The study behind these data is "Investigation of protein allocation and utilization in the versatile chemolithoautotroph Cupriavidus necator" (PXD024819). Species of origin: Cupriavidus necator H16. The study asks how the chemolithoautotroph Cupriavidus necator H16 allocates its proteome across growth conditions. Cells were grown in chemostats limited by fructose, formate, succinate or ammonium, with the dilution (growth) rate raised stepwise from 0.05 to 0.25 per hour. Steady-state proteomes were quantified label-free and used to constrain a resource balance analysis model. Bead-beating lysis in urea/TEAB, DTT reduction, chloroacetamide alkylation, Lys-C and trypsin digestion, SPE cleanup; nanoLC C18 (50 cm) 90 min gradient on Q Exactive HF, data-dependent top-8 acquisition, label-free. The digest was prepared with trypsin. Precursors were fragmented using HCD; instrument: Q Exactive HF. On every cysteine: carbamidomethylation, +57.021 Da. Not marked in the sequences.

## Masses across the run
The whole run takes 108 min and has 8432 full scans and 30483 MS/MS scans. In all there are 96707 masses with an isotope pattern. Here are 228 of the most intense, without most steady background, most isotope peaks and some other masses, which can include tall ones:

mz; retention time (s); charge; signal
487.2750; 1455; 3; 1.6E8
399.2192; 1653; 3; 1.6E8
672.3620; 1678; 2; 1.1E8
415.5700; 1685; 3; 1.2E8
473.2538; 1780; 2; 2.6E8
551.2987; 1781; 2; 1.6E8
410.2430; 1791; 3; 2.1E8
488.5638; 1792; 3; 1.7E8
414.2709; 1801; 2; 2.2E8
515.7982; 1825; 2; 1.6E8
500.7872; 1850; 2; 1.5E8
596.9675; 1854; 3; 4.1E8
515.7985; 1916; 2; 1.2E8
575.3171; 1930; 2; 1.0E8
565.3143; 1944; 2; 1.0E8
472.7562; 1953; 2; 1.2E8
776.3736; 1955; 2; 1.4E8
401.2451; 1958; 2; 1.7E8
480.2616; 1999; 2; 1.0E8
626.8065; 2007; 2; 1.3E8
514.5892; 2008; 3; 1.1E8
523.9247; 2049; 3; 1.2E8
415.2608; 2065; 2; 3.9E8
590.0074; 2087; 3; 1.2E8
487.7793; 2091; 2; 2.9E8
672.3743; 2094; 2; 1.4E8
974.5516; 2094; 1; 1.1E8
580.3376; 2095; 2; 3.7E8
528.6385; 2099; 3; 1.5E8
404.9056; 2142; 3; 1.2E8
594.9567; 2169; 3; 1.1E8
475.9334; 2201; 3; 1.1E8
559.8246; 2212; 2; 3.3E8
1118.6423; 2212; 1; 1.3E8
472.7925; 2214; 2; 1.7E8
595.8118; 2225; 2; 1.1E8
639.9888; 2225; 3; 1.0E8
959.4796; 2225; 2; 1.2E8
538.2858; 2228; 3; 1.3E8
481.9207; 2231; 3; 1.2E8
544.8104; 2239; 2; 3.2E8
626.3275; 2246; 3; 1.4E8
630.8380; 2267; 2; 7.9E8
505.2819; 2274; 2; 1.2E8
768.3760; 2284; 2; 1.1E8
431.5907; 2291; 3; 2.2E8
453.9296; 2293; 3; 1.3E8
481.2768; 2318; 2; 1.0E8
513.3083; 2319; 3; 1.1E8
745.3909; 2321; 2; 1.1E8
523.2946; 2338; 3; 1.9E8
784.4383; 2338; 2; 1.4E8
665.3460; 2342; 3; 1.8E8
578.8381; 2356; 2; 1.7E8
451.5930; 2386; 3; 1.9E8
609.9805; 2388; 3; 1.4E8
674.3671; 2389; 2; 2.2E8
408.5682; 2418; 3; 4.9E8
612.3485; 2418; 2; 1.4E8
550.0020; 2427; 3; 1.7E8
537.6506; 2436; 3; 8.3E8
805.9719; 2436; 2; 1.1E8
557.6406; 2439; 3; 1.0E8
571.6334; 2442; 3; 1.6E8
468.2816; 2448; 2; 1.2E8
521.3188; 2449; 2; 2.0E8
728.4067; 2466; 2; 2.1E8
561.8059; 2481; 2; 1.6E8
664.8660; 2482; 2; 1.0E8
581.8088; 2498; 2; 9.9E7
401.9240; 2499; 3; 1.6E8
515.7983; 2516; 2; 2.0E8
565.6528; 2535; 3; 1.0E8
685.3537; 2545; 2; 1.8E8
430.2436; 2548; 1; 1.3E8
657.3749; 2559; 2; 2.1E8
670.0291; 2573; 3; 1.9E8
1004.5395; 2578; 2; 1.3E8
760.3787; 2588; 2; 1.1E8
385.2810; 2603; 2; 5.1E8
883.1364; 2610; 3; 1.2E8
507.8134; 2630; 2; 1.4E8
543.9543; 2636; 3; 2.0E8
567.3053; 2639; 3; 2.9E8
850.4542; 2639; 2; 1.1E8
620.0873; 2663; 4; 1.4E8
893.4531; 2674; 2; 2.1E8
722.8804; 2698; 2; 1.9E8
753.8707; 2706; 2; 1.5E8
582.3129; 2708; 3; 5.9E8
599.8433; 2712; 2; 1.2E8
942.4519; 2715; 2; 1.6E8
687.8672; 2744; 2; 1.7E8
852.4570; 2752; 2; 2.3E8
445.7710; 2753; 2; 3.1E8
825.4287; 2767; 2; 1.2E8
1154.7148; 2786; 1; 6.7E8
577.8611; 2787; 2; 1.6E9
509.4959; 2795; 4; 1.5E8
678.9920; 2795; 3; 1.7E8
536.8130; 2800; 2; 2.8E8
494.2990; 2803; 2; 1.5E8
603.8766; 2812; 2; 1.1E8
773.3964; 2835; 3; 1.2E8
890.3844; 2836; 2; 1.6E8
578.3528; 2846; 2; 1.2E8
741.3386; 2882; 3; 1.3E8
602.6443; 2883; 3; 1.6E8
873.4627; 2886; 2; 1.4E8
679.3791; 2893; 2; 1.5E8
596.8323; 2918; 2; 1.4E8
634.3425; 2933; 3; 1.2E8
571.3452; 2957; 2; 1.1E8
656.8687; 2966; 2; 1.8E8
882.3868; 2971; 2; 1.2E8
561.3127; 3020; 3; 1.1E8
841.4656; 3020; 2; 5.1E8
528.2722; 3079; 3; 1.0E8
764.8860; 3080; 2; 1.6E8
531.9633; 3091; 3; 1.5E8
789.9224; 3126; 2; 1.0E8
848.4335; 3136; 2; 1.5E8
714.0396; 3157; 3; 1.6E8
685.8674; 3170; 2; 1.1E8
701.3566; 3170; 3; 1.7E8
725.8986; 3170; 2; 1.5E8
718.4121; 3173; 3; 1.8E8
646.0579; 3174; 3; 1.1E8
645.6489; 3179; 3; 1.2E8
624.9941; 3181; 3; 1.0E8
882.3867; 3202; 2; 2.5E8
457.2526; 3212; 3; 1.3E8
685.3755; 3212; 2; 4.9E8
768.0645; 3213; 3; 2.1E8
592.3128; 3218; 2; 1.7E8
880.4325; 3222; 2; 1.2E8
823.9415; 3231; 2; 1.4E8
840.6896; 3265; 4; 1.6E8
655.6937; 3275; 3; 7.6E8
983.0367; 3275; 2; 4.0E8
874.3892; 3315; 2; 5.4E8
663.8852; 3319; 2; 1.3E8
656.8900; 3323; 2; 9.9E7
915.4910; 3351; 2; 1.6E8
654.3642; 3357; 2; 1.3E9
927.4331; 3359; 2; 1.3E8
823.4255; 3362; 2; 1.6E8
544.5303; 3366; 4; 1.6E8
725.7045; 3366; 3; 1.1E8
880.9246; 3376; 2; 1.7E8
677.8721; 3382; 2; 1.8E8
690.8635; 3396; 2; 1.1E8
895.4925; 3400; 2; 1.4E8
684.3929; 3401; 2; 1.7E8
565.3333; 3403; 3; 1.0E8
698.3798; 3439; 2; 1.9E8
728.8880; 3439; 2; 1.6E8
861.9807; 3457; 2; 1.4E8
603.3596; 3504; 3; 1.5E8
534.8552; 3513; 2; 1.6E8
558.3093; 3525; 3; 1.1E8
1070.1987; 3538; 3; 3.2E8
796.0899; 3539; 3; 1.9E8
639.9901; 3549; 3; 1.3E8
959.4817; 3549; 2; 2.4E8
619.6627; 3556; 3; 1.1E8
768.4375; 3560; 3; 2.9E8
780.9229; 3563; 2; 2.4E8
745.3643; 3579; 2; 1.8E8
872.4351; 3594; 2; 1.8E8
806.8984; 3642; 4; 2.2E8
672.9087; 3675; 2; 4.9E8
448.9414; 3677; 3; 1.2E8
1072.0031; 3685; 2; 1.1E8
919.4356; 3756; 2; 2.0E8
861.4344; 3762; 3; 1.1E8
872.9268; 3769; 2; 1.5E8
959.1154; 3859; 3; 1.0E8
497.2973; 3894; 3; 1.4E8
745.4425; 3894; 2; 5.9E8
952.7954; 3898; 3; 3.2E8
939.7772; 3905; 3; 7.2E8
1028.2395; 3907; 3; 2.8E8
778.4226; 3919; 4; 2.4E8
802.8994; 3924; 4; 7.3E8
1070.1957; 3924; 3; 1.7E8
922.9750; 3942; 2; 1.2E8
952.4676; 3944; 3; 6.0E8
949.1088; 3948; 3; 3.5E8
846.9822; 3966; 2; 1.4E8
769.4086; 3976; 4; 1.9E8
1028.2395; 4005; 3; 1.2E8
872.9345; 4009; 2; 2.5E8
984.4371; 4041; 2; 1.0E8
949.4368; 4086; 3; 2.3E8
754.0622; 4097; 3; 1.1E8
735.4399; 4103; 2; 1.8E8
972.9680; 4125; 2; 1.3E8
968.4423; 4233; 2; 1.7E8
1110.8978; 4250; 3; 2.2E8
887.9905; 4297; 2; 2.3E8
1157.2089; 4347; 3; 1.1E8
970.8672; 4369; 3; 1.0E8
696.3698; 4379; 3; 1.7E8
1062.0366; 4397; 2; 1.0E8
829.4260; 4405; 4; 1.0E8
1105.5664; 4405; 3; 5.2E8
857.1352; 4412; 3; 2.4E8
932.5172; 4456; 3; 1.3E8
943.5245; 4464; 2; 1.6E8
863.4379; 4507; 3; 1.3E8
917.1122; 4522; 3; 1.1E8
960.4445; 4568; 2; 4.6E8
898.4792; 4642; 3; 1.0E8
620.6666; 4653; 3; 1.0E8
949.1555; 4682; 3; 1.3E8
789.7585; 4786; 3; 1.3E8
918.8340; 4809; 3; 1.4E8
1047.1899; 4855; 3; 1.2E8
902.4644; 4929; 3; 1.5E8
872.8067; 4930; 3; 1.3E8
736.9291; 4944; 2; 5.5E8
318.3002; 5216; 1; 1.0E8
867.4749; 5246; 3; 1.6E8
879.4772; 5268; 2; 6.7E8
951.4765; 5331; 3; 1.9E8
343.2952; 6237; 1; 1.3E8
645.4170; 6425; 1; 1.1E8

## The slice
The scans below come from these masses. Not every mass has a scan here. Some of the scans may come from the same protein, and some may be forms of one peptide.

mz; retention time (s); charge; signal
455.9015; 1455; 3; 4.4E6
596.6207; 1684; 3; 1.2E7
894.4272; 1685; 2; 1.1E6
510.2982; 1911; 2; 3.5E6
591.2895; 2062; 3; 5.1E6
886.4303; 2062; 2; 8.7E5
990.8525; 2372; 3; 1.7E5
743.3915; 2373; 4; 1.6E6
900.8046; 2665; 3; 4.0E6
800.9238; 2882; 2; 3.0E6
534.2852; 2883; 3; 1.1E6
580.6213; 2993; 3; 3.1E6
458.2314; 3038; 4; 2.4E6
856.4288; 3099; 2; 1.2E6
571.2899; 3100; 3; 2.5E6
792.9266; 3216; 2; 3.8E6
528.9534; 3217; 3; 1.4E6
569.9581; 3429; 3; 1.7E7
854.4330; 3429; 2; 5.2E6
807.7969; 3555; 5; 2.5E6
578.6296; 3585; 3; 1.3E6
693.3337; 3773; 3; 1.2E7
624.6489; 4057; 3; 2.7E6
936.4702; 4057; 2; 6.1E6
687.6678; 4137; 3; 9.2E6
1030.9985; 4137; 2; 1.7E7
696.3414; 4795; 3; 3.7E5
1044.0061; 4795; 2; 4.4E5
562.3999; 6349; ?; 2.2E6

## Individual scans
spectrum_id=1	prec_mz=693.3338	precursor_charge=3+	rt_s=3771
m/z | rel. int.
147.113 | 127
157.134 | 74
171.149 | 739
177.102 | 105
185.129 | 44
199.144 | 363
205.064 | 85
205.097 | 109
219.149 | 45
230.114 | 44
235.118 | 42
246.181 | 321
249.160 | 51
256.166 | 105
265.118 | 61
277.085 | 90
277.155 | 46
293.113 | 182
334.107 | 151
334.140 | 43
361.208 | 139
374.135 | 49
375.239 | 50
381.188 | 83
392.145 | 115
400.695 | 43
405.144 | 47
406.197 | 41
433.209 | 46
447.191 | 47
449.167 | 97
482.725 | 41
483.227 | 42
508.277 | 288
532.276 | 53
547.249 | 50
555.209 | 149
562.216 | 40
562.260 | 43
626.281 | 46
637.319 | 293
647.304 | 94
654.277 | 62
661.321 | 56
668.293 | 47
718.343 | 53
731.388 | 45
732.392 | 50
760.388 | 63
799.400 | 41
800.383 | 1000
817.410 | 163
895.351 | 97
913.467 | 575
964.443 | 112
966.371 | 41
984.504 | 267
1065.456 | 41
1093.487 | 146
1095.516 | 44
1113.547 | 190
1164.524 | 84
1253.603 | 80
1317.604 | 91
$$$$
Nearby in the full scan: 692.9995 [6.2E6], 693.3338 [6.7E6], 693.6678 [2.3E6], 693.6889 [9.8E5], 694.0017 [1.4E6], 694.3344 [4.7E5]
Suggested sequence: VVGFEDLGM[+15.9949]EAIYEFDVK at M+1, probability 99%
Identified fragments: 147.113 [y1] | 246.181 [y2] | 361.208 [y3] | 508.277 [y4] | 637.319 [y5] | 800.383 [y6] | 400.695 [y6²⁺] | 913.467 [y7] | 984.504 [y8] | 1113.547 [y9] | 1317.604 [y11] | 199.144 [b2] | 256.166 [b3] | 532.276 [b5] | 647.304 [b6] | 760.388 [b7] | 817.410 [b8] | 964.443 [b9] | 1093.487 [b10] | 1164.524 [b11] | 1253.603 [y11-CH4SO] | 799.400 [b8-H2O] | 171.149 [a2] | 732.392 [a7] | 157.134 [int AI-CO] | 177.102 [int GF-CO] | 185.129 [int AI] | 205.064 [int GM[+15.9949]] | 205.097 [int GF] | 249.160 [int IY-CO] | 265.118 [int YE-CO] | 277.085 [int M[+15.9949]E] | 277.155 [int IY] | 293.113 [int YE] | 334.107 [int GM[+15.9949]E] | 334.140 [int GFE] | 374.135 [int FED-H2O] | 392.145 [int FED] | 405.144 [int GM[+15.9949]EA] | 406.197 [int IYE] | 433.209 [int VGFE] | 447.191 [int LGM[+15.9949]E] | 449.167 [int GFED] | 555.209 [int YEFD]

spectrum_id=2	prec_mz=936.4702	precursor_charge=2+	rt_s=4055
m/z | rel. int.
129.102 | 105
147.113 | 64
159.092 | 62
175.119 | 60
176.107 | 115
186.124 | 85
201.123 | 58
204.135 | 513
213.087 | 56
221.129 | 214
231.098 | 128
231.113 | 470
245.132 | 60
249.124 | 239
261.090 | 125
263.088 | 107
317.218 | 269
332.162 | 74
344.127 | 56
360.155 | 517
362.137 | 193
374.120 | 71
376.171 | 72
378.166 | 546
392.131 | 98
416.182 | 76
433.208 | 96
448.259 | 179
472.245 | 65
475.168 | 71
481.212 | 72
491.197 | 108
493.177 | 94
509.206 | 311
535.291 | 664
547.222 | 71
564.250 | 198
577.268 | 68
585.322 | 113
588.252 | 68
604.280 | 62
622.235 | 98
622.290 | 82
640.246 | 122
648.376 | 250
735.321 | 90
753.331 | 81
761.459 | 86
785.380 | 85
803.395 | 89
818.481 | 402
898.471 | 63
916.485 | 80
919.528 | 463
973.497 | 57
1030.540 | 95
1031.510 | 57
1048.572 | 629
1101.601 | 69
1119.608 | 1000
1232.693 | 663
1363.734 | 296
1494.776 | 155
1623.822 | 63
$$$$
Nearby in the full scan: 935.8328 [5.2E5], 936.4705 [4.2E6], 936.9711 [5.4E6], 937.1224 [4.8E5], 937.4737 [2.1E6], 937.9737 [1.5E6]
Suggested sequence: FTEMMLAETGLISMIGK, probability 99%
Identified fragments: 147.113 [y1] | 204.135 [y2] | 317.218 [y3] | 448.259 [y4] | 535.291 [y5] | 648.376 [y6] | 761.459 [y7] | 818.481 [y8] | 919.528 [y9] | 1048.572 [y10] | 1119.608 [y11] | 1232.693 [y12] | 1363.734 [y13] | 1494.776 [y14] | 1623.822 [y15] | 249.124 [b2] | 378.166 [b3] | 509.206 [b4] | 640.246 [b5] | 753.331 [b6] | 129.102 [y1-H2O] | 186.124 [y2-H2O] | 1101.601 [y11-H2O] | 231.113 [b2-H2O] | 360.155 [b3-H2O] | 491.197 [b4-H2O] | 622.235 [b5-H2O] | 735.321 [b6-H2O] | 221.129 [a2] | 481.212 [a4] | 201.123 [int IS] | 213.087 [int TE-H2O] | 231.098 [int TE] | 245.132 [int ML] | 261.090 [int EM] | 263.088 [int MM] | 332.162 [int ISM] | 344.127 [int TEM-H2O] | 362.137 [int TEM] | 374.120 [int EMM-H2O] | 376.171 [int MML] | 392.131 [int EMM] | 493.177 [int TEMM]

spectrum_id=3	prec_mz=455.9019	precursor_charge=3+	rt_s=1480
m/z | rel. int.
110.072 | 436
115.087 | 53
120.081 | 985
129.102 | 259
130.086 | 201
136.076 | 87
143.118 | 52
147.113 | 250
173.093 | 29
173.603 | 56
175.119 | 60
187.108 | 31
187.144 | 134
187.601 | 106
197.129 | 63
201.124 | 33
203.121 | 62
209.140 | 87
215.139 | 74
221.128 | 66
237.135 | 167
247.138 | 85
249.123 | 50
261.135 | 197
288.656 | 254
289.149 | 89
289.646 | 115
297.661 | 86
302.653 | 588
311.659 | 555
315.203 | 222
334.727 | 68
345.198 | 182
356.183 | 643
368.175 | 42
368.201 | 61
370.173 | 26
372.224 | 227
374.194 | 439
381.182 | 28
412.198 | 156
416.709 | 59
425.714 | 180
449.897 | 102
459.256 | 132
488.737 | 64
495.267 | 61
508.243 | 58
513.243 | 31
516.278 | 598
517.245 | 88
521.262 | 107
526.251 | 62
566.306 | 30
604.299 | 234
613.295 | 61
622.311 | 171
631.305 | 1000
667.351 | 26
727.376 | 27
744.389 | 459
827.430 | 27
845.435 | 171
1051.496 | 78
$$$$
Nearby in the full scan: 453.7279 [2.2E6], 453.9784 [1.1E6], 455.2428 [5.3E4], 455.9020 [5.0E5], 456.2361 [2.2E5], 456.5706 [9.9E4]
Suggested sequence: HVHFTLDGSGPAK, probability 99%
Identified fragments: 147.113 [y1] | 315.203 [y3] | 372.224 [y4] | 459.256 [y5] | 516.278 [y6] | 631.305 [y7] | 744.389 [y8] | 845.435 [y9] | 237.135 [b2] | 374.194 [b3] | 187.601 [b3²⁺] | 521.262 [b4] | 261.135 [b4²⁺] | 622.311 [b5] | 311.659 [b5²⁺] | 368.201 [b6²⁺] | 425.714 [b7²⁺] | 1051.496 [b10] | 526.251 [b10²⁺] | 129.102 [y1-H2O] | 130.086 [y1-NH3] | 201.124 [y2-NH3] | 221.128 [y5-H2O²⁺] | 613.295 [y7-H2O] | 827.430 [y9-H2O] | 356.183 [b3-H2O] | 604.299 [b5-H2O] | 302.653 [b5-H2O²⁺] | 416.709 [b7-H2O²⁺] | 488.737 [b9-H2O²⁺] | 517.245 [b10-H2O²⁺] | 209.140 [a2] | 449.897 [parent-H2O³⁺] | 187.144 [int TL-CO] | 197.129 [int TL-H2O] | 215.139 [int TL] | 249.123 [int FT] | 110.072 [imm H] | 120.081 [imm F]

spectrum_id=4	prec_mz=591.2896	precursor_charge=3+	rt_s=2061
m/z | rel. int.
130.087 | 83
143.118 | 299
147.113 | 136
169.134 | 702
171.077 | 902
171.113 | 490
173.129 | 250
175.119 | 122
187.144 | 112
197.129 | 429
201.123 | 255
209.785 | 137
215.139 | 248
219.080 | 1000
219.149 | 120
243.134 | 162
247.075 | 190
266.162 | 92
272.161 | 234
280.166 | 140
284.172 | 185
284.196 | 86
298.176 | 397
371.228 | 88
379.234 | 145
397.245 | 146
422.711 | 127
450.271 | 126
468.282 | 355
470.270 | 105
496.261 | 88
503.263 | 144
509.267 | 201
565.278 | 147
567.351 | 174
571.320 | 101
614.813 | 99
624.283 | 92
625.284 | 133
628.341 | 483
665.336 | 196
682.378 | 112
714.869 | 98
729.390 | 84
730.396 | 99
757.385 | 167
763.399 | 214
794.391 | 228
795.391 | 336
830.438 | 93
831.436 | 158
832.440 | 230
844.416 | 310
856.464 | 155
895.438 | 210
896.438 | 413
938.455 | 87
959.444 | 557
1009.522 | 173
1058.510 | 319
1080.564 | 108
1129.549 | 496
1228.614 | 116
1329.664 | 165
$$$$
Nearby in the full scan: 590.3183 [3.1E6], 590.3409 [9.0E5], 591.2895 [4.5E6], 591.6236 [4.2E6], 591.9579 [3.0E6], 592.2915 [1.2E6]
Suggested sequence: DMPVTVAVDSEGTSVHK, probability 99%
Identified fragments: 147.113 [y1] | 284.172 [y2] | 470.270 [y4] | 571.320 [y5] | 628.341 [y6] | 757.385 [y7] | 844.416 [y8] | 422.711 [y8²⁺] | 959.444 [y9] | 1058.510 [y10] | 1129.549 [y11] | 565.278 [y11²⁺] | 1228.614 [y12] | 614.813 [y12²⁺] | 1329.664 [y13] | 665.336 [y13²⁺] | 714.869 [y14²⁺] | 763.399 [y15²⁺] | 509.267 [y15³⁺] | 247.075 [b2] | 130.087 [y1-NH3] | 266.162 [y2-H2O] | 219.080 [a2] | 272.161 [int TVA] | 280.166 [int PVT-H2O] | 298.176 [int PVT] | 371.228 [int VTVA] | 397.245 [int PVTV] | 468.282 [int PVTVA] | 567.351 [int PVTVAV]

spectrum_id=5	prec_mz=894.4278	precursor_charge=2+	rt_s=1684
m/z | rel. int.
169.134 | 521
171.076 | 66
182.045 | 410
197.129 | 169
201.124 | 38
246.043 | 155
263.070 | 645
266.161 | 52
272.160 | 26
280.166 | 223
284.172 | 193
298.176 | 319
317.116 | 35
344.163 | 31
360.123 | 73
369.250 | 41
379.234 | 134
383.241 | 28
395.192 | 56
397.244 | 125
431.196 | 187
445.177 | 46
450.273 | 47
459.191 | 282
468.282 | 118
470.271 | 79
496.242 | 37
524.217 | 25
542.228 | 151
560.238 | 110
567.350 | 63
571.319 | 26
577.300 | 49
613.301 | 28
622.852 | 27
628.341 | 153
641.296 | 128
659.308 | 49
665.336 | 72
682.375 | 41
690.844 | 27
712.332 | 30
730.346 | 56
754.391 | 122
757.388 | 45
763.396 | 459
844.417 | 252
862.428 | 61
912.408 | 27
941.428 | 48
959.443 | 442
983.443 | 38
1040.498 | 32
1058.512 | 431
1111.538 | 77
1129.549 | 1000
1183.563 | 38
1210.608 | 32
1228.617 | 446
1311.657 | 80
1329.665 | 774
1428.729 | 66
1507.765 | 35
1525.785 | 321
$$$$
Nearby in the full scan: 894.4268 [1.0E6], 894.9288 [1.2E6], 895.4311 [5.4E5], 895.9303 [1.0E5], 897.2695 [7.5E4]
Against scan 4, the neutral mass is about 15.99 Da heavier. Recurring here: that scan's y8, y9, y10, y11, y12, y13, y13²⁺ and y15²⁺. Moved by the same mass: scan 4's b2 to 263.070.
Suggested sequence: DM[+15.9949]PVTVAVDSEGTSVHK, probability 99%
Identified fragments: 284.172 [y2] | 383.241 [y3] | 470.271 [y4] | 571.319 [y5] | 628.341 [y6] | 757.388 [y7] | 844.417 [y8] | 959.443 [y9] | 1058.512 [y10] | 1129.549 [y11] | 1228.617 [y12] | 1329.665 [y13] | 665.336 [y13²⁺] | 1428.729 [y14] | 1525.785 [y15] | 763.396 [y15²⁺] | 263.070 [b2] | 360.123 [b3] | 459.191 [b4] | 560.238 [b5] | 659.308 [b6] | 730.346 [b7] | 266.161 [y2-H2O] | 941.428 [y9-H2O] | 1040.498 [y10-H2O] | 1111.538 [y11-H2O] | 1210.608 [y12-H2O] | 1311.657 [y13-H2O] | 1507.765 [y15-H2O] | 754.391 [y15-H2O²⁺] | 395.192 [b4-CH4SO] | 496.242 [b5-CH4SO] | 542.228 [b5-H2O] | 641.296 [b6-H2O] | 712.332 [b7-H2O] | 431.196 [a4] | 862.428 [parent-CH4SO²⁺] | 169.134 [int PV-CO] | 197.129 [int PV] | 201.124 [int VT] | 272.160 [int TVA] | 280.166 [int PVT-H2O] | 298.176 [int PVT] | 344.163 [int M[+15.9949]PV] | 397.244 [int PVTV] | 468.282 [int PVTVA] | 567.350 [int PVTVAV]

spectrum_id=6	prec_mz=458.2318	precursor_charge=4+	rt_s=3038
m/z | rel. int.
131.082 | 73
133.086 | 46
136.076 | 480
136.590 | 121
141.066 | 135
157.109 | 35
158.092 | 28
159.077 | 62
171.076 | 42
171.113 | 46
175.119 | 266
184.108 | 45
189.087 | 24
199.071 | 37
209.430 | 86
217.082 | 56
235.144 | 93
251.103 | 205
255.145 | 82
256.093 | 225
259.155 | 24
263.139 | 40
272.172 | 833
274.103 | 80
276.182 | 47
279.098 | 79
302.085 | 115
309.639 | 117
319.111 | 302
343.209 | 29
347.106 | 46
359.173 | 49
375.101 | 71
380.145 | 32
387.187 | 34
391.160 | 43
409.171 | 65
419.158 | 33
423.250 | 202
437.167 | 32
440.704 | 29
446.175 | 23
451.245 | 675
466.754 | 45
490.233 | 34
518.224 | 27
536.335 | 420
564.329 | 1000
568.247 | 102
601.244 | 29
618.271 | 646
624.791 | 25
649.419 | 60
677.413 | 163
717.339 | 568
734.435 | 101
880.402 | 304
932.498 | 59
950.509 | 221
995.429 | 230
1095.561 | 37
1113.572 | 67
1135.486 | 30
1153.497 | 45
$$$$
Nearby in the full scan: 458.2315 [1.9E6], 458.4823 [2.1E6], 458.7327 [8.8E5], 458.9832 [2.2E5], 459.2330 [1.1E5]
Suggested sequence: unknown

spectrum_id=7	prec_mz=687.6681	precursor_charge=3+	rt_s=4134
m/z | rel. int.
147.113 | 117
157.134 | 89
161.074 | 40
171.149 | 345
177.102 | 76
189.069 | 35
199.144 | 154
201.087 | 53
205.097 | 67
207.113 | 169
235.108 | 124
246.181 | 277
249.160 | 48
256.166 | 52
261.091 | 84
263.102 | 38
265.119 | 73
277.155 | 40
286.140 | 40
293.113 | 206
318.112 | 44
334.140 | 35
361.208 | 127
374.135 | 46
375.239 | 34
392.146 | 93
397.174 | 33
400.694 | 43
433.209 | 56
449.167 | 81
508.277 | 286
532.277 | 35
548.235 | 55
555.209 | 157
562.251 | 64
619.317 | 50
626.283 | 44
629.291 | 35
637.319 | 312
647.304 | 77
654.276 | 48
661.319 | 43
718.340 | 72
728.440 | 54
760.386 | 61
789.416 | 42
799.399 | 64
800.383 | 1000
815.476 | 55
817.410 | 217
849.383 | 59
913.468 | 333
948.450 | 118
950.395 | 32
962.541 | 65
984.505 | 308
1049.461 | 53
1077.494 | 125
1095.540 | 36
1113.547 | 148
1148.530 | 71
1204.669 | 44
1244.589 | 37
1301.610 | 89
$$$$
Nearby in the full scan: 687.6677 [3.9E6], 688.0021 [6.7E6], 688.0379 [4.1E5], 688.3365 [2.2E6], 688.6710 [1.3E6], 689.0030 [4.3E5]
Suggested sequence: VVGFEDLGMEAIYEFDVK, probability 99%
Identified fragments: 147.113 [y1] | 246.181 [y2] | 361.208 [y3] | 508.277 [y4] | 637.319 [y5] | 800.383 [y6] | 400.694 [y6²⁺] | 913.468 [y7] | 984.505 [y8] | 1113.547 [y9] | 1244.589 [y10] | 1301.610 [y11] | 199.144 [b2] | 256.166 [b3] | 532.277 [b5] | 647.304 [b6] | 760.386 [b7] | 817.410 [b8] | 948.450 [b9] | 1077.494 [b10] | 1148.530 [b11] | 1095.540 [y9-H2O] | 629.291 [b6-H2O] | 799.399 [b8-H2O] | 171.149 [a2] | 789.416 [a8] | 161.074 [int GM-CO] | 177.102 [int GF-CO] | 189.069 [int GM] | 201.087 [int EA] | 205.097 [int GF] | 235.108 [int FD-CO] | 249.160 [int IY-CO] | 261.091 [int ME] | 263.102 [int FD] | 265.119 [int YE-CO] | 277.155 [int IY] | 286.140 [int DLG] | 293.113 [int YE] | 318.112 [int GME] | 334.140 [int GFE] | 374.135 [int FED-H2O] | 392.146 [int FED] | 433.209 [int VGFE] | 449.167 [int GFED] | 555.209 [int YEFD]

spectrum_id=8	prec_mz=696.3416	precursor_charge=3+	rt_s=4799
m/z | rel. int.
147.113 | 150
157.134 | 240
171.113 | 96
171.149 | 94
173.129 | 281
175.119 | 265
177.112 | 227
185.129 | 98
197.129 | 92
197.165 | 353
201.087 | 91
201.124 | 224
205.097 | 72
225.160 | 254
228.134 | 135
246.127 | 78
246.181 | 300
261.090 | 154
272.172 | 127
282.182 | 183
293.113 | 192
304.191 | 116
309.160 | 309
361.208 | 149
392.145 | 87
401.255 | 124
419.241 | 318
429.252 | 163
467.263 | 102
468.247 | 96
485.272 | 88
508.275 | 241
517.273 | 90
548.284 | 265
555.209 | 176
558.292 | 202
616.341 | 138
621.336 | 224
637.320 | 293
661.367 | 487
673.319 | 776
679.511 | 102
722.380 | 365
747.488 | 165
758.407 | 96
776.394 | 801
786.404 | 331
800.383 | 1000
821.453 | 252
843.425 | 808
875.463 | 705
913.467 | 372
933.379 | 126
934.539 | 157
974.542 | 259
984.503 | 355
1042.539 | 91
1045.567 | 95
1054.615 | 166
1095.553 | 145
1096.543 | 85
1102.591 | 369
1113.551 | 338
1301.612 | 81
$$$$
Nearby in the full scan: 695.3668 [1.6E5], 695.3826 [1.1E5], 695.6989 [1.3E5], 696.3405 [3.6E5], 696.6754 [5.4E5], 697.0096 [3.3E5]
Relative to scan 7, the neutral mass is about 26.02 Da heavier. Recurring here: scan 7's y3, y4, y5, y6, y7, y8, y9 and y11. Shifted by that mass: scan 7's b2 to 225.160, b3 to 282.182, b5 to 558.292, b6 to 673.319, b7 to 786.404.
Suggested sequence: [+26.0157]-VVGFEDLGMEAIYEFDVK, probability 90%
Identified fragments: 147.113 [y1] | 246.181 [y2] | 361.208 [y3] | 508.275 [y4] | 637.320 [y5] | 800.383 [y6] | 913.467 [y7] | 984.503 [y8] | 1113.551 [y9] | 1301.612 [y11] | 225.160 [b2] | 282.182 [b3] | 429.252 [b4] | 558.292 [b5] | 673.319 [b6] | 786.404 [b7] | 843.425 [b8] | 246.127 [y4-NH3²⁺] | 197.165 [a2] | 401.255 [a4] | 758.407 [a7] | 157.134 [int AI-CO] | 171.113 [int LG] | 185.129 [int AI] | 201.087 [int EA] | 205.097 [int GF] | 261.090 [int ME] | 293.113 [int YE] | 392.145 [int FED] | 555.209 [int YEFD]

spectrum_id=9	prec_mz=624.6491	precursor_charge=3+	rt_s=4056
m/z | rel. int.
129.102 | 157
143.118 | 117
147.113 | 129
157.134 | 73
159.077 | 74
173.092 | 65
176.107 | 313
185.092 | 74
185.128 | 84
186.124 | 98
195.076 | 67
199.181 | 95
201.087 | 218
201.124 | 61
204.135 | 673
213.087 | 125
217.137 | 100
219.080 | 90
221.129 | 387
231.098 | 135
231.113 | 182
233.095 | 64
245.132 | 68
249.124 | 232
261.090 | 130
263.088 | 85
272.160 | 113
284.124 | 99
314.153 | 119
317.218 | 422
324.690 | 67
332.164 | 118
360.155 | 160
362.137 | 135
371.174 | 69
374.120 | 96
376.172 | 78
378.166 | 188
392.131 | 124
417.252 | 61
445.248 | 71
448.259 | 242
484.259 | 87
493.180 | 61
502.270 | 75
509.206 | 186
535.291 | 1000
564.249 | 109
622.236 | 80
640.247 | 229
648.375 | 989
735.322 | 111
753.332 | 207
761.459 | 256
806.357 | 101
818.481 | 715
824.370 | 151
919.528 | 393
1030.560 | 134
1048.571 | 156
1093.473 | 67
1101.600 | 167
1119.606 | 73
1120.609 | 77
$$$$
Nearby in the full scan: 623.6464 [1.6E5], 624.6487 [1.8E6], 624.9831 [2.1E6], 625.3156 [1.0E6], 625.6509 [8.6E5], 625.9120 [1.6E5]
The same neutral mass as scan 2, at another charge and at about the same time. The peaks in common include that scan's y4, y5, y6, y7, y8, y9, y10 and y11.
Suggested sequence: FTEMMLAETGLISMIGK, probability 99%
Identified fragments: 147.113 [y1] | 204.135 [y2] | 317.218 [y3] | 448.259 [y4] | 535.291 [y5] | 648.375 [y6] | 324.690 [y6²⁺] | 761.459 [y7] | 818.481 [y8] | 919.528 [y9] | 1048.571 [y10] | 1119.606 [y11] | 249.124 [b2] | 378.166 [b3] | 509.206 [b4] | 640.247 [b5] | 753.332 [b6] | 824.370 [b7] | 129.102 [y1-H2O] | 186.124 [y2-H2O] | 1030.560 [y10-H2O] | 1101.600 [y11-H2O] | 231.113 [b2-H2O] | 360.155 [b3-H2O] | 622.236 [b5-H2O] | 735.322 [b6-H2O] | 806.357 [b7-H2O] | 1093.473 [b10-H2O] | 221.129 [a2] | 157.134 [int LA-CO] | 159.077 [int TG] | 173.092 [int AE-CO] | 185.128 [int LA] | 201.087 [int AE] | 201.124 [int IS] | 213.087 [int TE-H2O] | 217.137 [int ML-CO] | 219.080 [int SM] | 231.098 [int TE] | 233.095 [int EM-CO] | 245.132 [int ML] | 261.090 [int EM] | 263.088 [int MM] | 272.160 [int TGL] | 314.153 [int ISM-H2O] | 332.164 [int ISM] | 362.137 [int TEM] | 374.120 [int EMM-H2O] | 376.172 [int MML] | 392.131 [int EMM] | 445.248 [int LISM] | 493.180 [int TEMM] | 1120.609 [y11 isotope]

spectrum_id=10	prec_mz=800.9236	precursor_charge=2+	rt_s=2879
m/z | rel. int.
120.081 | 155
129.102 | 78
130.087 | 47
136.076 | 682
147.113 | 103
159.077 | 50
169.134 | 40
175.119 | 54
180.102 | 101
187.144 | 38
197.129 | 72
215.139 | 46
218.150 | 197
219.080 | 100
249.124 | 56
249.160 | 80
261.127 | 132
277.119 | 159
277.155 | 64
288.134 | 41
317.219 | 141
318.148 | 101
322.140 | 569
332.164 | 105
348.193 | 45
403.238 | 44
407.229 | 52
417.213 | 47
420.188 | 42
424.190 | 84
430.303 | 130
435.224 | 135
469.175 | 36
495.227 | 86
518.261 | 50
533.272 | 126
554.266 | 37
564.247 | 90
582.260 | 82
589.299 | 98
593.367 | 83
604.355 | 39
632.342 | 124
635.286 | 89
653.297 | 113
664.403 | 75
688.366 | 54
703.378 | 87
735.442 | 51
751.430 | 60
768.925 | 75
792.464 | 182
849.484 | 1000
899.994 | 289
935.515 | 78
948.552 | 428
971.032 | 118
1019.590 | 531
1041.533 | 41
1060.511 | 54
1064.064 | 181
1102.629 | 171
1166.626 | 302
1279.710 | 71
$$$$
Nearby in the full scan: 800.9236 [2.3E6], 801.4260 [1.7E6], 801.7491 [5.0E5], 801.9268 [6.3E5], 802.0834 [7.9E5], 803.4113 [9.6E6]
Suggested sequence: SAYLM[+15.9949]AVGGAAYLVAK, probability 99%
Identified fragments: 147.113 [y1] | 218.150 [y2] | 317.219 [y3] | 430.303 [y4] | 593.367 [y5] | 664.403 [y6] | 735.442 [y7] | 792.464 [y8] | 849.484 [y9] | 948.552 [y10] | 1019.590 [y11] | 1166.626 [y12] | 1279.710 [y13] | 159.077 [b2] | 322.140 [b3] | 435.224 [b4] | 582.260 [b5] | 653.297 [b6] | 129.102 [y1-H2O] | 130.087 [y1-NH3] | 1102.629 [y12-CH4SO] | 417.213 [b4-H2O] | 518.261 [b5-CH4SO] | 564.247 [b5-H2O] | 589.299 [b6-CH4SO] | 635.286 [b6-H2O] | 688.366 [b7-CH4SO] | 407.229 [a4] | 554.266 [a5] | 768.925 [parent-CH4SO²⁺] | 219.080 [int M[+15.9949]A] | 249.160 [int YL-CO] | 261.127 [int LM[+15.9949]] | 277.155 [int YL] | 318.148 [int M[+15.9949]AV] | 332.164 [int LM[+15.9949]A] | 348.193 [int AYL] | 424.190 [int YLM[+15.9949]] | 495.227 [int AYLM[+15.9949]] | 136.076 [imm Y]

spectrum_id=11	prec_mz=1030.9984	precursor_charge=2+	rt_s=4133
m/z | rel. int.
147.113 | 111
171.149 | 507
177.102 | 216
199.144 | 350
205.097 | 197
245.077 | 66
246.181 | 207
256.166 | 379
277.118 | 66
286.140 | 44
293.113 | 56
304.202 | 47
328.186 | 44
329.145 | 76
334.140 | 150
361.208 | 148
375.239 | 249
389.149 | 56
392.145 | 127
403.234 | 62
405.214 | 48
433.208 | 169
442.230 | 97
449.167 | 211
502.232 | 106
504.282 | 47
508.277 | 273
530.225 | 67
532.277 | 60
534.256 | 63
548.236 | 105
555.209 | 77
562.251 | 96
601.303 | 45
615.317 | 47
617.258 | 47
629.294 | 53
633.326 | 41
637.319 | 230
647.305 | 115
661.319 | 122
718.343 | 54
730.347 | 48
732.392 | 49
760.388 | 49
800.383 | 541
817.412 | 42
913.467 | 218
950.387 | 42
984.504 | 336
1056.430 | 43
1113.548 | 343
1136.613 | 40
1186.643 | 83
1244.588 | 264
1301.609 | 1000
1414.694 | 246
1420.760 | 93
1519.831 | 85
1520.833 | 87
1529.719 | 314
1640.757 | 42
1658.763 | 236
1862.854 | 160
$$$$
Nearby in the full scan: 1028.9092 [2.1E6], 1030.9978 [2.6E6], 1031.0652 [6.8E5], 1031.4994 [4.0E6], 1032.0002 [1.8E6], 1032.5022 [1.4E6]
Same neutral mass as scan 7, in a different charge state and at about the same time. Shared peaks include that scan's y4, y5, y6, y7, y8, y9, y10 and y11.
Suggested sequence: VVGFEDLGMEAIYEFDVK, probability 99%
Identified fragments: 147.113 [y1] | 246.181 [y2] | 361.208 [y3] | 508.277 [y4] | 637.319 [y5] | 800.383 [y6] | 913.467 [y7] | 984.504 [y8] | 1113.548 [y9] | 1244.588 [y10] | 1301.609 [y11] | 1414.694 [y12] | 1529.719 [y13] | 1658.763 [y14] | 1862.854 [y16] | 199.144 [b2] | 256.166 [b3] | 403.234 [b4] | 532.277 [b5] | 647.305 [b6] | 760.388 [b7] | 817.412 [b8] | 1640.757 [y14-H2O] | 629.294 [b6-H2O] | 171.149 [a2] | 375.239 [a4] | 504.282 [a5] | 732.392 [a7] | 177.102 [int GF-CO] | 205.097 [int GF] | 245.077 [int ED] | 277.118 [int FE] | 286.140 [int DLG] | 293.113 [int YE] | 334.140 [int GFE] | 389.149 [int GMEA] | 392.145 [int FED] | 433.208 [int VGFE] | 449.167 [int GFED] | 555.209 [int YEFD]

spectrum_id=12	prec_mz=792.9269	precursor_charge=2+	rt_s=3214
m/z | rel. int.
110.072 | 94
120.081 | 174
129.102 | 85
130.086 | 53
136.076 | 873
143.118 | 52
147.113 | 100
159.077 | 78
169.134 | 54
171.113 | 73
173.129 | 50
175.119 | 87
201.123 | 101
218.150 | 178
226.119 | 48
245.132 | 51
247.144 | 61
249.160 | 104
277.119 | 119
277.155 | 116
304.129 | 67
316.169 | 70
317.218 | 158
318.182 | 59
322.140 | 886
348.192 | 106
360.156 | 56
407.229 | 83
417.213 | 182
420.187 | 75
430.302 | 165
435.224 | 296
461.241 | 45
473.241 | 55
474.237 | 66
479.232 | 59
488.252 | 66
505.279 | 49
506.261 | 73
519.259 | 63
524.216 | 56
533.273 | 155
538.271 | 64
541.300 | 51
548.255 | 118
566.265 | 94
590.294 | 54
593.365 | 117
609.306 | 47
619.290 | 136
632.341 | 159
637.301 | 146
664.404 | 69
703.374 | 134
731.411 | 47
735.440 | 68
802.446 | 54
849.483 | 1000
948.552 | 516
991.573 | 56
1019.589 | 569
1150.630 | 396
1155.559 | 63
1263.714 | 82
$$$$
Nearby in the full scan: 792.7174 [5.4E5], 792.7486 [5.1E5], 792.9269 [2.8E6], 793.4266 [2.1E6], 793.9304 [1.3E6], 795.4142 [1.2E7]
Relative to scan 10, this peptide measures about 15.99 Da lighter. Recurring here: scan 10's y3, y4, y5, y6, y7, y9, y10 and y11. Moved by the same mass: scan 10's b5 to 566.265, b6 to 637.301, y12 to 1150.630, y13 to 1263.714.
Suggested sequence: SAYLMAVGGAAYLVAK, probability 99%
Identified fragments: 147.113 [y1] | 218.150 [y2] | 317.218 [y3] | 430.302 [y4] | 593.365 [y5] | 664.404 [y6] | 735.440 [y7] | 849.483 [y9] | 948.552 [y10] | 1019.589 [y11] | 1150.630 [y12] | 1263.714 [y13] | 159.077 [b2] | 322.140 [b3] | 435.224 [b4] | 566.265 [b5] | 637.301 [b6] | 1155.559 [b12] | 129.102 [y1-H2O] | 130.086 [y1-NH3] | 201.123 [y2-NH3] | 304.129 [b3-H2O] | 417.213 [b4-H2O] | 548.255 [b5-H2O] | 619.290 [b6-H2O] | 407.229 [a4] | 538.271 [a5] | 609.306 [a6] | 143.118 [int AV-CO] | 171.113 [int AV] | 245.132 [int LM] | 249.160 [int YL-CO] | 277.155 [int YL] | 316.169 [int LMA] | 348.192 [int AYL] | 479.232 [int AYLM] | 136.076 [imm Y]

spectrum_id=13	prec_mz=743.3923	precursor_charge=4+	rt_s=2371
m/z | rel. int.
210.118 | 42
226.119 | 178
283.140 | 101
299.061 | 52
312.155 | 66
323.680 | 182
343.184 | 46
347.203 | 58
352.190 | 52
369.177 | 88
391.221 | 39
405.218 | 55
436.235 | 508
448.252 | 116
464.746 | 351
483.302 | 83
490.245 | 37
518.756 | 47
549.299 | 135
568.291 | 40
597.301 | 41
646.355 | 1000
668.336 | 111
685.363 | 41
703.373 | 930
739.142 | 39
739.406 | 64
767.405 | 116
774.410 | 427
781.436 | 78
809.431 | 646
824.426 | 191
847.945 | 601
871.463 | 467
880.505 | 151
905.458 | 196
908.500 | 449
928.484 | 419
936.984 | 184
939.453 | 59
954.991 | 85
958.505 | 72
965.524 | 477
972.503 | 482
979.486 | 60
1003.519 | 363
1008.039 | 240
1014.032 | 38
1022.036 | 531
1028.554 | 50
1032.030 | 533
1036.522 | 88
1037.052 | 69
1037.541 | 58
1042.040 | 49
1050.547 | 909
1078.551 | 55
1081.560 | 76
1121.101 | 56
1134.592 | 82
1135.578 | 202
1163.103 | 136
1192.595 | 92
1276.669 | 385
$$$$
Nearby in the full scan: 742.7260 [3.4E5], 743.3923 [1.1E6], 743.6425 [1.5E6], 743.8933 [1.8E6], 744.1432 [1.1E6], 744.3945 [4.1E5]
Suggested sequence: NRVIYYVGPVDPVRDEAVGPAGPTTATR, probability 99%
Identified fragments: 347.203 [y3] | 448.252 [y4] | 549.299 [y5] | 323.680 [y6²⁺] | 703.373 [y7] | 352.190 [y7²⁺] | 774.410 [y8] | 871.463 [y9] | 436.235 [y9²⁺] | 928.484 [y10] | 464.746 [y10²⁺] | 847.945 [y17²⁺] | 905.458 [y18²⁺] | 954.991 [y19²⁺] | 1003.519 [y20²⁺] | 1032.030 [y21²⁺] | 1081.560 [y22²⁺] | 483.302 [b4] | 809.431 [b6] | 405.218 [b6²⁺] | 908.500 [b7] | 965.524 [b8] | 1276.669 [b11] | 936.984 [b16²⁺] | 972.503 [b17²⁺] | 1022.036 [b18²⁺] | 1050.547 [b19²⁺] | 1134.592 [b21²⁺] | 1163.103 [b22²⁺] | 685.363 [y7-H2O] | 343.184 [y7-H2O²⁺] | 1042.040 [b19-NH3²⁺] | 781.436 [a6] | 880.505 [a7] | 739.142 [parent-NH3⁴⁺] | 226.119 [int GPA] | 283.140 [int GPAG] | 312.155 [int PVD] | 369.177 [int GPVD] | 597.301 [int PVRDE] | 668.336 [int PVRDEA]

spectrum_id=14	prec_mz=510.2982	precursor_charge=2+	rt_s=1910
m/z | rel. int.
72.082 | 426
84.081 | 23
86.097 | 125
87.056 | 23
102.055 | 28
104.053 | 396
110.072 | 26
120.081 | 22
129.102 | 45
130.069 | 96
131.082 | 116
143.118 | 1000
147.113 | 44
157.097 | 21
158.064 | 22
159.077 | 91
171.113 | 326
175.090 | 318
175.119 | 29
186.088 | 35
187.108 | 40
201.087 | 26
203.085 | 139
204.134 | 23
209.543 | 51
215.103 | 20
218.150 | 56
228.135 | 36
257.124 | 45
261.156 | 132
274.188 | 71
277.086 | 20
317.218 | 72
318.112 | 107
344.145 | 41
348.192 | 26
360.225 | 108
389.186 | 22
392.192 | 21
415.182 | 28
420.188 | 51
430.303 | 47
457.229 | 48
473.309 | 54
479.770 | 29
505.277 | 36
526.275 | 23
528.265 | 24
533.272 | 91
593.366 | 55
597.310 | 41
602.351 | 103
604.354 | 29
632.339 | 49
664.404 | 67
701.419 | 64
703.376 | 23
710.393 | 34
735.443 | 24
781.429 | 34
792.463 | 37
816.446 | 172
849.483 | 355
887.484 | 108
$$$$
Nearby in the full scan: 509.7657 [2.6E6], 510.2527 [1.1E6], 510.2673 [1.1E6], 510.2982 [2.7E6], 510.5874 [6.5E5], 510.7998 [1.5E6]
Compared with scan 12, this peptide measures about 565.26 Da lighter. The peaks in common include that scan's y1, y2, y3, y4, y5, y6, y7 and y9.
Suggested sequence: AVGGAAYLVAK, probability 99%
Identified fragments: 147.113 [y1] | 218.150 [y2] | 317.218 [y3] | 430.303 [y4] | 593.366 [y5] | 664.404 [y6] | 735.443 [y7] | 792.463 [y8] | 849.483 [y9] | 171.113 [b2] | 228.135 [b3] | 703.376 [b8] | 129.102 [y1-H2O] | 143.118 [a2] | 157.097 [int VG] | 186.088 [int GGA] | 257.124 [int GGAA] | 348.192 [int AYL] | 72.082 [imm V] | 84.081 [imm K-NH3] | 86.097 [imm L/I]

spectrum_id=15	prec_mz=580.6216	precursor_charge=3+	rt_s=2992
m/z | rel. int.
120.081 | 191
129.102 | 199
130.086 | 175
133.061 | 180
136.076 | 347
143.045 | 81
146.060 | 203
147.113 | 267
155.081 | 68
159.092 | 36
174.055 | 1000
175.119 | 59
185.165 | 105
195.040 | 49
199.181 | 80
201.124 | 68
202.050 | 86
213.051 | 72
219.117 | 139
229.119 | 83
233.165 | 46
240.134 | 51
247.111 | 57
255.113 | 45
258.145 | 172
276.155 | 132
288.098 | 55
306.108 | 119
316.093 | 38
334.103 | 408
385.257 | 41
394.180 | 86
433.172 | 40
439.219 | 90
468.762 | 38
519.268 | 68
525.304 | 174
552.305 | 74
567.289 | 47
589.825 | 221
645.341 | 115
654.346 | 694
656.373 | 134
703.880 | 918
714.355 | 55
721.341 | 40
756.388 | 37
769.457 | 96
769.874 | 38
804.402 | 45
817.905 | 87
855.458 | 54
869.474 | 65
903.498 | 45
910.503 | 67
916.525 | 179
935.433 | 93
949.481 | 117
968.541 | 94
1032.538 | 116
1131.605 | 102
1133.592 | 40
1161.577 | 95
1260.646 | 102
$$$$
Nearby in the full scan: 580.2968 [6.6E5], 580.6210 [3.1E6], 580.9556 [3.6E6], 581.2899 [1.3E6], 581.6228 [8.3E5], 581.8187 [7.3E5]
Suggested sequence: DW[+31.9898]VEELRVELYEK, probability 90%
Identified fragments: 147.113 [y1] | 276.155 [y2] | 439.219 [y3] | 552.305 [y4] | 468.762 [y7²⁺] | 525.304 [y8²⁺] | 589.825 [y9²⁺] | 654.346 [y10²⁺] | 703.880 [y11²⁺] | 334.103 [b2] | 433.172 [b3] | 129.102 [y1-H2O] | 130.086 [y1-NH3] | 258.145 [y2-H2O] | 645.341 [y10-H2O²⁺] | 804.402 [y12-NH3²⁺] | 316.093 [b2-H2O] | 306.108 [a2] | 201.124 [int VE-CO] | 229.119 [int VE] | 136.076 [imm Y] | 159.092 [imm W]

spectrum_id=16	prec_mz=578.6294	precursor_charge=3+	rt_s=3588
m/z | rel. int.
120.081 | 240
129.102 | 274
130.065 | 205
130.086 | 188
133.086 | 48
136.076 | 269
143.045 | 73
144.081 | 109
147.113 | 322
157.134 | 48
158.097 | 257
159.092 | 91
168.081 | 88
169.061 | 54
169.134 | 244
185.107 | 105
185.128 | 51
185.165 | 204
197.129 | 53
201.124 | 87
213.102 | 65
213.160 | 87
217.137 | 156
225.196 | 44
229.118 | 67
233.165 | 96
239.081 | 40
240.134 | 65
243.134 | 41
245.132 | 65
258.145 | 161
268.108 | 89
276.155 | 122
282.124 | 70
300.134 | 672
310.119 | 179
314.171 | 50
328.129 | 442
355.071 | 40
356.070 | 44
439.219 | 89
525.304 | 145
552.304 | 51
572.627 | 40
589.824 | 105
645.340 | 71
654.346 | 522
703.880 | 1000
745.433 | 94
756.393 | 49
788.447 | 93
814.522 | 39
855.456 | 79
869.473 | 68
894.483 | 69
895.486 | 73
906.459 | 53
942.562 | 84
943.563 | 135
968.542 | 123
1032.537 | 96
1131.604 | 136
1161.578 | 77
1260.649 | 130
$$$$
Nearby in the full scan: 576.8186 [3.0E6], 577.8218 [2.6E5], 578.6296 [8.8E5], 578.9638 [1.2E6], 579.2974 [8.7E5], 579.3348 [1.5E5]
Against scan 15, this peptide measures about 5.98 Da lighter. Shared peaks include scan 15's y1, y2, y3, y4, y8²⁺, y9²⁺, y10²⁺ and y11²⁺. Shifted by that mass: that scan's b2 to 328.129.
Suggested sequence: [+26.0157]-DWVEELRVELYEK, probability 80%
Identified fragments: 147.113 [y1] | 276.155 [y2] | 439.219 [y3] | 552.304 [y4] | 525.304 [y8²⁺] | 589.824 [y9²⁺] | 654.346 [y10²⁺] | 703.880 [y11²⁺] | 328.129 [b2] | 129.102 [y1-H2O] | 130.086 [y1-NH3] | 258.145 [y2-H2O] | 645.340 [y10-H2O²⁺] | 310.119 [b2-H2O] | 300.134 [a2] | 572.627 [parent-H2O³⁺] | 201.124 [int VE-CO] | 229.118 [int VE] | 243.134 [int EL] | 136.076 [imm Y] | 159.092 [imm W]

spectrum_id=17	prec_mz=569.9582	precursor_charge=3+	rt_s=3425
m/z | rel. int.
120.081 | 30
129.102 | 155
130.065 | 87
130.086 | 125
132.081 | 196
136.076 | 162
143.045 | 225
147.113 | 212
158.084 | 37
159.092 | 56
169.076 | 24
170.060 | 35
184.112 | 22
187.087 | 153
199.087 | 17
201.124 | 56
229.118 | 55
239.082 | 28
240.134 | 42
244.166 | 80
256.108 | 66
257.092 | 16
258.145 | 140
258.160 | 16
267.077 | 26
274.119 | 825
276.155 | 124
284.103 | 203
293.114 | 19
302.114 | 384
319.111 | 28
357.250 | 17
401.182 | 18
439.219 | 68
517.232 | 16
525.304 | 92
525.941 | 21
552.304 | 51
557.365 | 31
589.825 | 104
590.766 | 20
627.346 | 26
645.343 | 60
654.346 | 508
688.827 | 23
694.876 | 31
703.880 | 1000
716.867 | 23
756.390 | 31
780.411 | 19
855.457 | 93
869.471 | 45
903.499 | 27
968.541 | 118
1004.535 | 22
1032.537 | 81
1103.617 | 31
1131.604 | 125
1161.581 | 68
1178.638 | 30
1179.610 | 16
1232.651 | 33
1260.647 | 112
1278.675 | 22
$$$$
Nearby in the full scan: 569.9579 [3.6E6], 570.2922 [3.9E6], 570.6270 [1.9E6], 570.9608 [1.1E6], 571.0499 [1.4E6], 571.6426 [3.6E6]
Compared with scan 15, the neutral mass is about 31.99 Da lighter. Recurring here: that scan's y1, y2, y3, y4, y8²⁺, y9²⁺, y10²⁺ and y11²⁺. Shifted by that mass: scan 15's b2 to 302.114, b3 to 401.182.
Suggested sequence: DWVEELRVELYEK, probability 99%
Identified fragments: 147.113 [y1] | 276.155 [y2] | 439.219 [y3] | 552.304 [y4] | 780.411 [y6] | 525.304 [y8²⁺] | 1178.638 [y9] | 589.825 [y9²⁺] | 654.346 [y10²⁺] | 703.880 [y11²⁺] | 302.114 [b2] | 401.182 [b3] | 129.102 [y1-H2O] | 130.086 [y1-NH3] | 258.145 [y2-H2O] | 645.343 [y10-H2O²⁺] | 694.876 [y11-H2O²⁺] | 284.103 [b2-H2O] | 274.119 [a2] | 201.124 [int VE-CO] | 229.118 [int VE] | 293.114 [int YE] | 136.076 [imm Y] | 159.092 [imm W]

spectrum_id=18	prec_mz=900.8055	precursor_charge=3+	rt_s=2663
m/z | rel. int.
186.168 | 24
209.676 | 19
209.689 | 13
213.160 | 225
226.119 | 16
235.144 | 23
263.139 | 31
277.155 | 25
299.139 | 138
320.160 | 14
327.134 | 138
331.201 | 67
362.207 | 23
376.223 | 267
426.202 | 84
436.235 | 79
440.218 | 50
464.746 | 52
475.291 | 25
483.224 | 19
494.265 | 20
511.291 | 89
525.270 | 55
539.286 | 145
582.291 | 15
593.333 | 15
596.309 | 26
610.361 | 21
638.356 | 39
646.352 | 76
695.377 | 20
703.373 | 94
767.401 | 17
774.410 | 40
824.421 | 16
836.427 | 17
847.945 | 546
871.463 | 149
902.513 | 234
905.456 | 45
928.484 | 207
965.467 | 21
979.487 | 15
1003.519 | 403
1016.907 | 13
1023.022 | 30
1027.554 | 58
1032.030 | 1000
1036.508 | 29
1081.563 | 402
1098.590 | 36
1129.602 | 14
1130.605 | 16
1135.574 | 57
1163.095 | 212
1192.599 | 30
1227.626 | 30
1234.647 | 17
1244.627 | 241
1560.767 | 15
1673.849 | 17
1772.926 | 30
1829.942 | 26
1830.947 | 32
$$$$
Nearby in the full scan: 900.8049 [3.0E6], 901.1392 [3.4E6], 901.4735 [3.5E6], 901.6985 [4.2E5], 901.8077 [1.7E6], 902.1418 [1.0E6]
Against scan 13, the neutral mass is about 270.15 Da lighter. Recurring here: that scan's y9²⁺, y10, y10²⁺, y17²⁺, y18²⁺, y20²⁺, y21²⁺ and y22²⁺. Moved by the same mass: that scan's b4 to 213.160 (b2 here), b6 to 539.286 (b4 here), b7 to 638.356 (b5 here), b8 to 695.377 (b6 here).
Suggested sequence: VIYYVGPVDPVRDEAVGPAGPTTATR, probability 99%
Identified fragments: 646.352 [y6] | 703.373 [y7] | 774.410 [y8] | 871.463 [y9] | 436.235 [y9²⁺] | 928.484 [y10] | 464.746 [y10²⁺] | 1027.554 [y11] | 1098.590 [y12] | 1227.626 [y13] | 847.945 [y17²⁺] | 905.456 [y18²⁺] | 1003.519 [y20²⁺] | 1032.030 [y21²⁺] | 1081.563 [y22²⁺] | 1163.095 [y23²⁺] | 1244.627 [y24²⁺] | 213.160 [b2] | 376.223 [b3] | 539.286 [b4] | 638.356 [b5] | 695.377 [b6] | 1673.849 [b15] | 1772.926 [b16] | 1829.942 [b17] | 1023.022 [y21-H2O²⁺] | 511.291 [a4] | 610.361 [a5] | 226.119 [int GPA] | 235.144 [int YV-CO] | 263.139 [int YV] | 277.155 [int IY] | 299.139 [int YY-CO] | 320.160 [int YVG] | 327.134 [int YY] | 426.202 [int YYV] | 440.218 [int IYY] | 483.224 [int YYVG] | 525.270 [int PAGPTT] | 1830.947 [b17 isotope]

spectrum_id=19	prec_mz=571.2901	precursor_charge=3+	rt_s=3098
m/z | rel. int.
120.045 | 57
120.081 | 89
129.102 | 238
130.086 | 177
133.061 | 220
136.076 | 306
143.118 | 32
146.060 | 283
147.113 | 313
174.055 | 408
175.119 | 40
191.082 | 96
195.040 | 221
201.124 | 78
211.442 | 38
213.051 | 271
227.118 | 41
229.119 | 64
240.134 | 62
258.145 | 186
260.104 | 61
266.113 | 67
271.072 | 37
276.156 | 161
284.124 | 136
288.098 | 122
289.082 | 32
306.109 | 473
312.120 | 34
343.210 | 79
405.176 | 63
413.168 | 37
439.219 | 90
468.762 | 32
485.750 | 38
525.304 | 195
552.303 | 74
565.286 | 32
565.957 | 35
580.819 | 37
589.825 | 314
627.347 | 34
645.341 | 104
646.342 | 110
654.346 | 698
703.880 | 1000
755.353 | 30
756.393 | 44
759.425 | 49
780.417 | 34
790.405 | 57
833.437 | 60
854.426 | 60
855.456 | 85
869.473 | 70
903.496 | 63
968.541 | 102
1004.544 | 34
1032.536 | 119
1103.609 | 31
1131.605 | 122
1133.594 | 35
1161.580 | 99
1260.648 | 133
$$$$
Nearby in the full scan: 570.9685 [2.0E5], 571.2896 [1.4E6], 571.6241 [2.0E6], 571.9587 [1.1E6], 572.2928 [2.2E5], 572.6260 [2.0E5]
Compared with scan 17, this peptide measures about 4.00 Da heavier. The peaks in common include scan 17's y2, y3, y4, y6, y8²⁺, y9²⁺, y10²⁺ and y11²⁺. Shifted by that mass: that scan's b2 to 306.109, b3 to 405.176.
Suggested sequence: DW[+3.9949]VEELRVELYEK, probability 90%
Identified fragments: 147.113 [y1] | 276.156 [y2] | 439.219 [y3] | 552.303 [y4] | 780.417 [y6] | 468.762 [y7²⁺] | 525.304 [y8²⁺] | 589.825 [y9²⁺] | 654.346 [y10²⁺] | 703.880 [y11²⁺] | 306.109 [b2] | 405.176 [b3] | 129.102 [y1-H2O] | 130.086 [y1-NH3] | 258.145 [y2-H2O] | 580.819 [y9-H2O²⁺] | 645.341 [y10-H2O²⁺] | 790.405 [y12-NH3²⁺] | 288.098 [b2-H2O] | 565.286 [parent-H2O³⁺] | 201.124 [int VE-CO] | 229.119 [int VE] | 136.076 [imm Y]

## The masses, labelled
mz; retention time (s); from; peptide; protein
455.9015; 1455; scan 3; HVHFTLDGSGPAK; fumA
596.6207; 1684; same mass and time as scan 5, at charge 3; DM[+15.9949]PVTVAVDSEGTSVHK; fumA
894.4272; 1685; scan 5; DM[+15.9949]PVTVAVDSEGTSVHK; fumA
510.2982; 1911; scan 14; AVGGAAYLVAK; fumA
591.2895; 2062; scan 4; DMPVTVAVDSEGTSVHK; fumA
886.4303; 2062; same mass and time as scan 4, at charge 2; DMPVTVAVDSEGTSVHK; fumA
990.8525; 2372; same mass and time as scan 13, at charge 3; NRVIYYVGPVDPVRDEAVGPAGPTTATR; fumA
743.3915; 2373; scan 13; NRVIYYVGPVDPVRDEAVGPAGPTTATR; fumA
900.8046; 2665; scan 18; VIYYVGPVDPVRDEAVGPAGPTTATR; fumA
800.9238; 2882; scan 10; SAYLM[+15.9949]AVGGAAYLVAK; fumA
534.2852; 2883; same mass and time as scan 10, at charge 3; SAYLM[+15.9949]AVGGAAYLVAK; fumA
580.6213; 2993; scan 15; DW[+31.9898]VEELRVELYEK; fumA
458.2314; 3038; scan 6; unknown; -
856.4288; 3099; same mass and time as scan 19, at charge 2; DW[+3.9949]VEELRVELYEK; fumA
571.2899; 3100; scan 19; DW[+3.9949]VEELRVELYEK; fumA
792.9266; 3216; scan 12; SAYLMAVGGAAYLVAK; fumA
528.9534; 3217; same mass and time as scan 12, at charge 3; SAYLMAVGGAAYLVAK; fumA
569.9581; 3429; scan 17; DWVEELRVELYEK; fumA
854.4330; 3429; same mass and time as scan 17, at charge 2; DWVEELRVELYEK; fumA
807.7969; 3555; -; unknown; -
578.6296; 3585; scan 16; [+26.0157]-DWVEELRVELYEK (uncertain); fumA, if the peptide is right
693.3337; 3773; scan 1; VVGFEDLGM[+15.9949]EAIYEFDVK at M+1; fumA
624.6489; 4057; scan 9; FTEMMLAETGLISMIGK; fumA
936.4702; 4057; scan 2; FTEMMLAETGLISMIGK; fumA
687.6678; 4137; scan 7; VVGFEDLGMEAIYEFDVK; fumA
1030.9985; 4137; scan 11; VVGFEDLGMEAIYEFDVK; fumA
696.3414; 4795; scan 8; [+26.0157]-VVGFEDLGMEAIYEFDVK; fumA
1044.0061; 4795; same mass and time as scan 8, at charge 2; [+26.0157]-VVGFEDLGMEAIYEFDVK; fumA
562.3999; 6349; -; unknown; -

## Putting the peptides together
- Scans 1, 2, 3, 4, 5, 7, 8, 9, 10, 11, 12, 13, 14, 15, 17, 18 and 19: 9 peptides of Fumarate hydratase class I (fumA, Q0K8Q6). These scans cover residues 225-237, 282-294, 370-397, 401-417, 433-448 and 455-489 of its 507 residues. Scan 16 may belong here too.